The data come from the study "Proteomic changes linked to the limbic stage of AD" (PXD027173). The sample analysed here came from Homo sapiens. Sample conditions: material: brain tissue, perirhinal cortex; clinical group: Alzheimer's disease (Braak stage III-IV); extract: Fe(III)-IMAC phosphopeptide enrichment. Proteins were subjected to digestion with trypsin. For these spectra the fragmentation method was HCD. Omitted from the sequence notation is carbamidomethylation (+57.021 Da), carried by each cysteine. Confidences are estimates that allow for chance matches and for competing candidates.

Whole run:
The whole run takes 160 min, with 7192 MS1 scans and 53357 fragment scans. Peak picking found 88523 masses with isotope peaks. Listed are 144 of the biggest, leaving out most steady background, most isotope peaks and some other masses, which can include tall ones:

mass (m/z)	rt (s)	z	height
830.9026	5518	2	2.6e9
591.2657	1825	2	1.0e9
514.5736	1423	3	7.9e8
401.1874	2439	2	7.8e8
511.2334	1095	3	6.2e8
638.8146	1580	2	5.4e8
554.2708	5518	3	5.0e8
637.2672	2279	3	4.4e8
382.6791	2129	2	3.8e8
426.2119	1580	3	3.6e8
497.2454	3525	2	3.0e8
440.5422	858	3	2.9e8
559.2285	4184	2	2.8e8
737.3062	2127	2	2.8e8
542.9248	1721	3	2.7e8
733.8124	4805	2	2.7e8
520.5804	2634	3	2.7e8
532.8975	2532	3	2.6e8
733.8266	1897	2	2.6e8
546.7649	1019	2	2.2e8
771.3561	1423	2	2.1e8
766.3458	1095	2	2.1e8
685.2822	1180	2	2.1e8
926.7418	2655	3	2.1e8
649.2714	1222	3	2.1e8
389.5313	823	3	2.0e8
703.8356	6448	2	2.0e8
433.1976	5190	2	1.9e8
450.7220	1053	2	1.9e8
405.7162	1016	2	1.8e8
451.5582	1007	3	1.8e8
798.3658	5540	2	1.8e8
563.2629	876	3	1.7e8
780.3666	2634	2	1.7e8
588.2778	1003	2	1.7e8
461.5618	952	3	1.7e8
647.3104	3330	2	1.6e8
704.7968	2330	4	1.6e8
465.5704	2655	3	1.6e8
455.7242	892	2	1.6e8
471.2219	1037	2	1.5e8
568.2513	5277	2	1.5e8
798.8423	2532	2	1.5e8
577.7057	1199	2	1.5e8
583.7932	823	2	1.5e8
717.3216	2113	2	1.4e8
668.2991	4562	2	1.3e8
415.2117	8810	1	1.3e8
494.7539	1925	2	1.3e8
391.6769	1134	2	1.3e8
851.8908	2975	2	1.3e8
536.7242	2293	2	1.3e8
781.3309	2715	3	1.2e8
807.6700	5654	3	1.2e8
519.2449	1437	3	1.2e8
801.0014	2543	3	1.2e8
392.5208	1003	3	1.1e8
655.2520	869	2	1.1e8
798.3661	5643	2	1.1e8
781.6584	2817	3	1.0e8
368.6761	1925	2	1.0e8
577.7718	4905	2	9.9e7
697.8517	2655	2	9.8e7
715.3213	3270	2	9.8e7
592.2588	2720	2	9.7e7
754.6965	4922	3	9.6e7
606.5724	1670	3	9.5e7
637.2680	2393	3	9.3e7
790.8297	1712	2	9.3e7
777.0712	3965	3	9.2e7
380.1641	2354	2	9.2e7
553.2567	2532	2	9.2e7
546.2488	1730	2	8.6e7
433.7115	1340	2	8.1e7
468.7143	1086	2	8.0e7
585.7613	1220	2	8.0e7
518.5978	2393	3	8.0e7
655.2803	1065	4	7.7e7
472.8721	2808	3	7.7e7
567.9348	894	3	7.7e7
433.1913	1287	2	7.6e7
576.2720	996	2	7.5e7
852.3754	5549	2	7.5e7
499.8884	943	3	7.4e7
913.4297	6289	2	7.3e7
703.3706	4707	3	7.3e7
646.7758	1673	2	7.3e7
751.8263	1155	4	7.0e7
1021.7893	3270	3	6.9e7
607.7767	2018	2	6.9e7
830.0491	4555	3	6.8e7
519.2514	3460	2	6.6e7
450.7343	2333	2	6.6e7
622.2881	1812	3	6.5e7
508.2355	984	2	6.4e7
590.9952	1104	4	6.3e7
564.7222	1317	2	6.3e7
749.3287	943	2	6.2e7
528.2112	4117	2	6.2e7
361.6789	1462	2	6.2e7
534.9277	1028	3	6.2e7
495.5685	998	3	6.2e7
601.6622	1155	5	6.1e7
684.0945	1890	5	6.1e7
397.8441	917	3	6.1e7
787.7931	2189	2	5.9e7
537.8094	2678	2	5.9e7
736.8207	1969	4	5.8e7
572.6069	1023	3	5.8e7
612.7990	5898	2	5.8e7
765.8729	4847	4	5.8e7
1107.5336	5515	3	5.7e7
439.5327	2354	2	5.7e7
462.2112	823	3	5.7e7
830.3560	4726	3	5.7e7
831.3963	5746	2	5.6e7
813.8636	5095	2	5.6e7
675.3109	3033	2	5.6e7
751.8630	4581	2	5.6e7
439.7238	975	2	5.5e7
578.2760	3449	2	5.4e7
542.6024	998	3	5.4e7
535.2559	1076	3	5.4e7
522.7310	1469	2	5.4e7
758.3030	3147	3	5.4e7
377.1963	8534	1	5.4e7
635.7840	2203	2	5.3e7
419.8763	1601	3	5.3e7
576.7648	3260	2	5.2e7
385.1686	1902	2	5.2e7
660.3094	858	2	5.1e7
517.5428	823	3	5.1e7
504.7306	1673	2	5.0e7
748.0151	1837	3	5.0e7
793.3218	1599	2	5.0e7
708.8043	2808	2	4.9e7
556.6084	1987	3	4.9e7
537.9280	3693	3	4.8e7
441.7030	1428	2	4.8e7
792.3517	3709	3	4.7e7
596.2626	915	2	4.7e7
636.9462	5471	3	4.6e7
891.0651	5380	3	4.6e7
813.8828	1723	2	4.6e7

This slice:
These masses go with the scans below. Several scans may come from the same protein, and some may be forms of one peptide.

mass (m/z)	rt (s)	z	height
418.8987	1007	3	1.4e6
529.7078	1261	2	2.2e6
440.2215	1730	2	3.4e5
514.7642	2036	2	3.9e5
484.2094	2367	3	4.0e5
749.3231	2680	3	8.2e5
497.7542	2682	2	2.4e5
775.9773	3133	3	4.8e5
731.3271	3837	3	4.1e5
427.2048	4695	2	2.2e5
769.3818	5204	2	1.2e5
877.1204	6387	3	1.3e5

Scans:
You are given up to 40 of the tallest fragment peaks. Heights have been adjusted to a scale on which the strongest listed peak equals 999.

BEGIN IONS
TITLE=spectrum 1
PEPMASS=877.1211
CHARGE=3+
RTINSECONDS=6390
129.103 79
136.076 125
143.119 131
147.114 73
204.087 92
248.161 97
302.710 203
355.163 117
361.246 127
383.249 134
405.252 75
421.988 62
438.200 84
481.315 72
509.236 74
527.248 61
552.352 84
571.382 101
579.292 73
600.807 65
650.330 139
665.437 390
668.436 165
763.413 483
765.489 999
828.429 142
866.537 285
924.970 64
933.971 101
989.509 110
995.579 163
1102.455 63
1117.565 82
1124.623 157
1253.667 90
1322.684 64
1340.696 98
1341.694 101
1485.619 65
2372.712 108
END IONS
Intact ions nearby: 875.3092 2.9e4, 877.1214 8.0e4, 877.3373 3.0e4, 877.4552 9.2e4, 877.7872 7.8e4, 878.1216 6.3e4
Proposed peptide: KAS[+79.9663]LVALPEQTASEEETPPPLLTK [99%]
Fragment assignments: 765.489: y(7)+ | 763.413: b(7)+ | 665.437: b(7)-H3PO4+ | 866.537: y(8)+ | 668.436: y(6)+ | 995.579: y(9)+ | 1124.623: y(10)+ | 650.330: b(6)+ | 383.249: y(7)++ | 361.246: y(3)+ | 355.163: int PEQ | 989.509: b(9)+ | 571.382: y(5)+ | 933.971: y(17)++ | 1341.694: y(12)+ isotope | 1340.696: y(12)+ | 248.161: y(2)+ | 1253.667: y(11)+ | 552.352: b(6)-H3PO4+ | 1117.565: b(10)+ | 129.103: y(1)-H2O+ | 405.252: int PPPL | 147.114: y(1)+ | 579.292: b(5)+ | 481.315: b(5)-H3PO4+ | 600.807: b(11)-H2O++ | 924.970: y(17)-H2O++ | 1322.684: y(12)-H2O+ | 527.248: int PEQTA

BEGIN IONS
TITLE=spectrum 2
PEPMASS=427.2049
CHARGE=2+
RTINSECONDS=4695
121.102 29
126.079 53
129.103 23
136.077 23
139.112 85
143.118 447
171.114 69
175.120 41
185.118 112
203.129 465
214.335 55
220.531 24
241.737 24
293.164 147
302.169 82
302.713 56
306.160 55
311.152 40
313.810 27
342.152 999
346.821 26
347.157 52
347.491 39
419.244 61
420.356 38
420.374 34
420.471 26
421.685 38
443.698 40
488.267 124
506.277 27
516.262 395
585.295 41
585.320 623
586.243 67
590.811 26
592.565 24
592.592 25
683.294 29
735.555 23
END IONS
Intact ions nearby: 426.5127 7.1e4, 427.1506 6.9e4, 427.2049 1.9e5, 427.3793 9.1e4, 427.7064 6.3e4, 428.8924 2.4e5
Proposed peptide: GIPS[+79.9663]IMR [99%]
Fragment assignments: 342.152: y(5)++ | 585.320: y(5)-H3PO4+ | 143.118: a(2)+ | 293.164: y(5)-H3PO4++ | 488.267: y(4)-H3PO4+ | 171.114: b(2)+ | 586.243: y(4)+ | 419.244: y(3)+ | 306.160: y(2)+ | 175.120: y(1)+ | 683.294: y(5)+

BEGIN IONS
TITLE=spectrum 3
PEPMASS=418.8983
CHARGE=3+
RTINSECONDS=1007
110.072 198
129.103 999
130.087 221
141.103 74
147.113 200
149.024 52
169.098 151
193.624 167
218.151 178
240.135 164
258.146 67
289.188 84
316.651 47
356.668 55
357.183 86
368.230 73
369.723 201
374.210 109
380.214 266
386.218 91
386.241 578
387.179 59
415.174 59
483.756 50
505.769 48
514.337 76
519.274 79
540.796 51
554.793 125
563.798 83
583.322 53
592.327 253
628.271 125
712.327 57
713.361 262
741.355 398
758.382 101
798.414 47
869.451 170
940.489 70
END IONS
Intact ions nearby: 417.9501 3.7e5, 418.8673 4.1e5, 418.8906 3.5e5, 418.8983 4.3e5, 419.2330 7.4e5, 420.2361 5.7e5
Proposed peptide: KEKAQEEPPAK [90%]
Fragment assignments: 129.103: y(1)-H2O+ | 386.241: b(3)+ | 130.087: y(1)-NH3+ | 147.113: y(1)+ | 218.151: y(2)+ | 869.451: y(8)+ | 193.624: b(3)++ | 240.135: b(2)-H2O+ | 554.793: b(10)++ | 563.798: y(10)++ | 519.274: b(9)++ | 368.230: b(3)-H2O+ | 940.489: b(8)+ | 258.146: b(2)+ | 798.414: y(7)+

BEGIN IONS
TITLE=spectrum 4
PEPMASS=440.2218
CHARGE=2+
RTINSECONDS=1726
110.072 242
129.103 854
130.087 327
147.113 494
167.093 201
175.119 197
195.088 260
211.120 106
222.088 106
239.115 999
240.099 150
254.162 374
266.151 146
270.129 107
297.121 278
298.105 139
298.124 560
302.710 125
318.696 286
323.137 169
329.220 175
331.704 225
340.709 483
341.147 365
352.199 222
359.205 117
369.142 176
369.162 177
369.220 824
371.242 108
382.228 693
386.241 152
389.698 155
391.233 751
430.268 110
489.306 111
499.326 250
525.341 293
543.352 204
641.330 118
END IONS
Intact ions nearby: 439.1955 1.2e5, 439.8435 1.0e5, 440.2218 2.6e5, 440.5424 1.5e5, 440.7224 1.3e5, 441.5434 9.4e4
Proposed peptide: THLTS[+79.9663]LK [65%]; THLT[+79.9663]SLK [30%]
The peaks do not settle the modification site.
Fragment assignments for the first candidate: 239.115: b(2)+ | 129.103: y(1)-H2O+ | 391.233: p-H3PO4++ | 147.113: y(1)+ | 340.709: y(6)-H3PO4++ | 130.087: y(1)-NH3+ | 110.072: imm H | 352.199: b(3)+ | 543.352: y(5)-H3PO4+ | 329.220: y(3)-H3PO4+ | 389.698: y(6)++ | 641.330: y(5)+ | 430.268: y(4)-H3PO4+ | 211.120: a(2)+

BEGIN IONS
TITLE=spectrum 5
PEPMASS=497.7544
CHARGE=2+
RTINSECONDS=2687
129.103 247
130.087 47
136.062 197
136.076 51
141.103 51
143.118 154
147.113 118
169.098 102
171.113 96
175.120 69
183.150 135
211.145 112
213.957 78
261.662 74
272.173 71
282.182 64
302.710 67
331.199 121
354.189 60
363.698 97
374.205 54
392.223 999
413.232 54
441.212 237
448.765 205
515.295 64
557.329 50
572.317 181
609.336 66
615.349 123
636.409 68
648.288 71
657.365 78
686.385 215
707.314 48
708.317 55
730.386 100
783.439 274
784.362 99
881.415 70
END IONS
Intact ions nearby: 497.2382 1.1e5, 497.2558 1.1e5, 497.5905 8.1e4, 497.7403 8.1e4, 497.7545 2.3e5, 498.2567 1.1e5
Proposed peptide: IPALQGS[+79.9663]TK [70%]; IPALQGST[+79.9663]K [20%]
The peaks do not settle the modification site.
Fragment assignments for the first candidate: 392.223: y(8)-H3PO4++ | 783.439: y(8)-H3PO4+ | 129.103: y(1)-H2O+ | 441.212: y(8)++ | 686.385: y(7)-H3PO4+ | 448.765: p-H3PO4++ | 183.150: a(2)+ | 615.349: y(6)-H3PO4+ | 147.113: y(1)+ | 211.145: b(2)+ | 169.098: int PA | 784.362: y(7)+ | 881.415: y(8)+ | 282.182: b(3)+ | 374.205: y(4)-H3PO4+ | 141.103: int PA-CO | 130.087: y(1)-NH3+

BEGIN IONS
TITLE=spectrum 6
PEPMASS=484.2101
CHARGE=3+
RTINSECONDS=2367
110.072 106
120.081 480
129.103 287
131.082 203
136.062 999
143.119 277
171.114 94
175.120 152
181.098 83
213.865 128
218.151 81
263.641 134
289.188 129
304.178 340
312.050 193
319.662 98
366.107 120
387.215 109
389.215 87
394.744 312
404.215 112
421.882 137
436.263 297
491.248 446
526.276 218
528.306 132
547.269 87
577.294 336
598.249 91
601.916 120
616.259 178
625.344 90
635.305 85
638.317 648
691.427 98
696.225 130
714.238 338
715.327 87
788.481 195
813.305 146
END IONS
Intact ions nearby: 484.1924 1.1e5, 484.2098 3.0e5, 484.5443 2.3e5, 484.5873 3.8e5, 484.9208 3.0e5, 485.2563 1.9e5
Proposed peptide: KDSS[+79.9663]SEVFSDAAK [50%]; KDS[+79.9663]SSEVFSDAAK [40%]; KDSSS[+79.9663]EVFSDAAK [10%]
The peaks do not settle the modification site.
Fragment assignments for the first candidate: 638.317: y(6)+ | 120.081: imm F | 491.248: y(5)+ | 714.238: b(6)+ | 129.103: y(1)-H2O+ | 616.259: b(6)-H3PO4+ | 813.305: b(7)+ | 696.225: b(6)-H2O+ | 289.188: y(3)+ | 404.215: y(4)+ | 319.662: y(6)++ | 715.327: b(7)-H3PO4+ | 218.151: y(2)+

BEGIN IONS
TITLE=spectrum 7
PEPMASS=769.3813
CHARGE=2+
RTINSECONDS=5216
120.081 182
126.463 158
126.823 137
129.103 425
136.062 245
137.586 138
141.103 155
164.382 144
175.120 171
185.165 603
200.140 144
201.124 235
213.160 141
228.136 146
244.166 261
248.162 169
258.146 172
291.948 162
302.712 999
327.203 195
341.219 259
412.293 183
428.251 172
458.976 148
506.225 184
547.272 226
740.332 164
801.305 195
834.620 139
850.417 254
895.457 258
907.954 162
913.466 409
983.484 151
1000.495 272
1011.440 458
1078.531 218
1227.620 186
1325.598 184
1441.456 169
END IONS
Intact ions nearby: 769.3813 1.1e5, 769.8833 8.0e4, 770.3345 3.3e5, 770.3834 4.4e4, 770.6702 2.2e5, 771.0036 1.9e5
Proposed peptide: LVGGLSPLSS[+79.9663]PSDTK [75%]; LVGGLSPLS[+79.9663]SPSDTK [20%]
The peaks do not settle the modification site.
Fragment assignments for the first candidate: 185.165: a(2)+ | 1011.440: y(9)+ | 129.103: y(1)-H2O+ | 913.466: y(9)-H3PO4+ | 1000.495: y(10)-H3PO4+ | 547.272: y(5)+ | 801.305: y(7)+ | 327.203: b(4)+ | 1227.620: y(13)-H3PO4+ | 1325.598: y(13)+ | 506.225: y(9)++ | 258.146: int GLS | 248.162: y(2)+ | 228.136: int GGL | 213.160: b(2)+

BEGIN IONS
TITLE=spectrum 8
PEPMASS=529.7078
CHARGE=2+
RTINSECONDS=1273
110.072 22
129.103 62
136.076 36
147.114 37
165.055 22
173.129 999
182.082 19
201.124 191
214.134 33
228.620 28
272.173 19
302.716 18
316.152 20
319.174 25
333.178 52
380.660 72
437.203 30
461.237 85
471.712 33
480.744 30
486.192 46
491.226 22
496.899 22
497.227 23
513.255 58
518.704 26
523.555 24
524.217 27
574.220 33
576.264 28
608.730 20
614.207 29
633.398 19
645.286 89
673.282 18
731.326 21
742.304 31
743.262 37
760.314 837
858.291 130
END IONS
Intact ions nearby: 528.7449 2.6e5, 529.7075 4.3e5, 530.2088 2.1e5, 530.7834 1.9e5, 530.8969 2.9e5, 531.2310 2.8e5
Proposed peptide: ISDEET[+79.9663]ER [45%]; ISEDET[+79.9663]ER [30%]
The order of two neighbouring residues is in doubt.
Fragment assignments for the first candidate: 173.129: a(2)+ | 760.314: y(6)-H3PO4+ | 201.124: b(2)+ | 858.291: y(6)+ | 645.286: y(5)-H3PO4+ | 380.660: y(6)-H3PO4++ | 743.262: y(5)+ | 316.152: b(3)+

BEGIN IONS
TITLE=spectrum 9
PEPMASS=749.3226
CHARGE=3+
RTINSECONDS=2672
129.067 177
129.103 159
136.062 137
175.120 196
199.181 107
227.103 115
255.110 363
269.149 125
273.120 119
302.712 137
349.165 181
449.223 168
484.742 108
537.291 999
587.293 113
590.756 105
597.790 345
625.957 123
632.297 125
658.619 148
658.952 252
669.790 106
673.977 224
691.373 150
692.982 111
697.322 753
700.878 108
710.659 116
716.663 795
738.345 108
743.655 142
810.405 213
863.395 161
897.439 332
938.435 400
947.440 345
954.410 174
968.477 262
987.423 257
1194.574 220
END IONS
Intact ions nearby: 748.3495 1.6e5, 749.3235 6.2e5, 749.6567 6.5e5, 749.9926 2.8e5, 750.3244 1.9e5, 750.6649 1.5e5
Proposed peptide: AGGSPAS[+79.9663]YHGSPEASLCPQHR [40%]; AGGS[+79.9663]PASYHGSPEASLCPQHR [40%]; AGGSPASYHGS[+79.9663]PEASLCPQHR [20%]
The peaks do not settle the modification site.
Fragment assignments for the first candidate: 537.291: y(4)+ | 716.663: p-H3PO4+++ | 697.322: y(5)+ | 938.435: y(17)-H3PO4++ | 255.110: b(4)-H2O+ | 597.790: y(10)++ | 897.439: y(7)+ | 968.477: y(8)+ | 987.423: y(17)++ | 1194.574: y(10)+ | 810.405: y(6)+ | 175.120: y(1)+ | 349.165: y(5)++ | 129.067: b(2)+ | 954.410: b(11)-H3PO4+ | 449.223: y(7)++ | 269.149: y(4)++ | 632.297: y(11)-H2O++ | 273.120: b(4)+ | 227.103: int PE | 738.345: y(13)++ | 484.742: y(8)++ | 669.790: b(15)-H3PO4++ | 590.756: b(13)-H3PO4++

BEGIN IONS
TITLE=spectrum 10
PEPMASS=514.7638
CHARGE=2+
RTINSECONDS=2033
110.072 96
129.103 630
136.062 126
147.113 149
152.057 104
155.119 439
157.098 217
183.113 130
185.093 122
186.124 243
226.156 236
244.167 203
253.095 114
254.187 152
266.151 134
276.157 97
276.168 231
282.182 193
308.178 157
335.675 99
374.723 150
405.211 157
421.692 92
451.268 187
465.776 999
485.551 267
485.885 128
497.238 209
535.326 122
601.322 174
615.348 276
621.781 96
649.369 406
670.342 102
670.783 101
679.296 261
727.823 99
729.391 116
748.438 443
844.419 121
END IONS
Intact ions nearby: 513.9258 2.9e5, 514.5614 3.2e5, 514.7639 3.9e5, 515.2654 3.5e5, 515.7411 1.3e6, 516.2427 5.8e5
Proposed peptide: S[+79.9663]IVNYKPK [99%]
Fragment assignments: 465.776: p-H3PO4++ | 129.103: y(1)-H2O+ | 748.438: y(6)+ | 649.369: y(5)+ | 226.156: y(2)-H2O+ | 244.167: y(2)+ | 282.182: b(3)-H3PO4+ | 374.723: y(6)++ | 147.113: y(1)+ | 183.113: b(2)-H3PO4+ | 535.326: y(4)+ | 253.095: a(2)+

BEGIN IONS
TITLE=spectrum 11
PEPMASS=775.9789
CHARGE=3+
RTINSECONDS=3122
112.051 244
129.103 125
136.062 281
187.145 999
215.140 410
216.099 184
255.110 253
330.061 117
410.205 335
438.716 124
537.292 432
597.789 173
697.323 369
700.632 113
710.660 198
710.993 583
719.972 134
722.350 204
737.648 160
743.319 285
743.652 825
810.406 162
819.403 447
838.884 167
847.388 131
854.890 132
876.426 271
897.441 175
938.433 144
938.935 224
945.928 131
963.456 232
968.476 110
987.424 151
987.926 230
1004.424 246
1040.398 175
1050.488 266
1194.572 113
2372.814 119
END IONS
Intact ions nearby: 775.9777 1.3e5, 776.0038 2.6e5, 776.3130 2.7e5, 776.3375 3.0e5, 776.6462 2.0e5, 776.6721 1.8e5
Proposed peptide: AGGS[+79.9663]PASYHGS[+79.9663]PEASLCPQHR [60%]; AGGS[+79.9663]PAS[+79.9663]YHGSPEASLCPQHR [25%]
The peaks do not settle the modification site.
Fragment assignments for the first candidate: 537.292: y(4)+ | 697.323: y(5)+ | 743.319: p-H3PO4+++ | 255.110: b(4)-H3PO4+ | 987.926: y(17)++ isotope | 938.935: y(17)-H3PO4++ isotope | 897.441: y(7)+ | 597.789: y(10)++ | 810.406: y(6)+ | 987.424: y(17)++ | 938.433: y(17)-H3PO4++ | 1194.572: y(10)+ | 968.476: y(8)+

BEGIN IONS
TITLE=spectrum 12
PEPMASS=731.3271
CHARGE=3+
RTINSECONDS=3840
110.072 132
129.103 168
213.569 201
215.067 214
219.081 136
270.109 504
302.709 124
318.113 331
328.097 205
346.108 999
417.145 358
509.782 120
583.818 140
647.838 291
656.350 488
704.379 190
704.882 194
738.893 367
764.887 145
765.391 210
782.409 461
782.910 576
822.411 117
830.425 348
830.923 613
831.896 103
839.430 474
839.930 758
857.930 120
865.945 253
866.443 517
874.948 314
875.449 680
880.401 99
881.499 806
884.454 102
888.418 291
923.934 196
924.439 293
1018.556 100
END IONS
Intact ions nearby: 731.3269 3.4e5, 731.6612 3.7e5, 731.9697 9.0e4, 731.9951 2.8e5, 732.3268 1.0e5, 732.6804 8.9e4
Proposed peptide: [+42.0106]-GDMANSS[+79.9663]IEFHPKPQQQR [95%]
Fragment assignments: 346.108: b(3)+ | 881.499: y(7)+ | 839.930: y(14)-H3PO4++ isotope | 782.910: y(13)-H3PO4++ isotope | 656.350: y(5)+ | 839.430: y(14)-H3PO4++ | 782.409: y(13)-H3PO4++ | 738.893: y(12)-H3PO4++ | 417.145: b(4)+ | 318.113: a(3)+ | 874.948: y(15)-H3PO4++ | 924.439: y(15)++ isotope | 647.838: y(10)++ | 888.418: y(14)++ | 215.067: b(2)+ | 328.097: b(3)-H2O+ | 923.934: y(15)++ | 704.882: y(11)++ isotope | 704.379: y(11)++ | 110.072: imm H | 509.782: y(8)++ | 1018.556: y(8)+

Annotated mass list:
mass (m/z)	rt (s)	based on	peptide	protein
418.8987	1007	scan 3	KEKAQEEPPAK	ACIN1
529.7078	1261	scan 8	ISDEET[+79.9663]ER (only a guess)	-
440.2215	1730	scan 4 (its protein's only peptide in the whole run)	THLTS[+79.9663]LK (site uncertain)	TSN (rests on one peptide)
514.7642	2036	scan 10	S[+79.9663]IVNYKPK	ACTN1
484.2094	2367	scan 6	KDSS[+79.9663]SEVFSDAAK (site uncertain)	ARHGAP21
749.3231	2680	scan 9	AGGSPAS[+79.9663]YHGSPEASLCPQHR (site uncertain)	EPN2
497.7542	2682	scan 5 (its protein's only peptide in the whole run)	IPALQGS[+79.9663]TK (site uncertain)	MAP2 (rests on one peptide)
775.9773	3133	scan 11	AGGS[+79.9663]PASYHGS[+79.9663]PEASLCPQHR (site uncertain)	EPN2
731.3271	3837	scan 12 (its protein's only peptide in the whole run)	[+42.0106]-GDMANSS[+79.9663]IEFHPKPQQQR	ATP2B3 (rests on one peptide)
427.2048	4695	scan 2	GIPS[+79.9663]IMR	ARHGAP21
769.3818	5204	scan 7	LVGGLSPLSS[+79.9663]PSDTK (site uncertain)	ACIN1
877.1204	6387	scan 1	KAS[+79.9663]LVALPEQTASEEETPPPLLTK	ACIN1

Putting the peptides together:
- Scans 1, 3 and 7: 3 peptides of Apoptotic chromatin condensation inducer in the nucleus (ACIN1, Q9UKV3). These scans cover residues 398-421, 473-487 and 1199-1209 of its 1341 residues.
- Scans 2 and 6: 2 peptides of Rho GTPase-activating protein 21 (ARHGAP21, Q5T5U3). These scans cover residues 922-934 and 1126-1132 of its 1958 residues.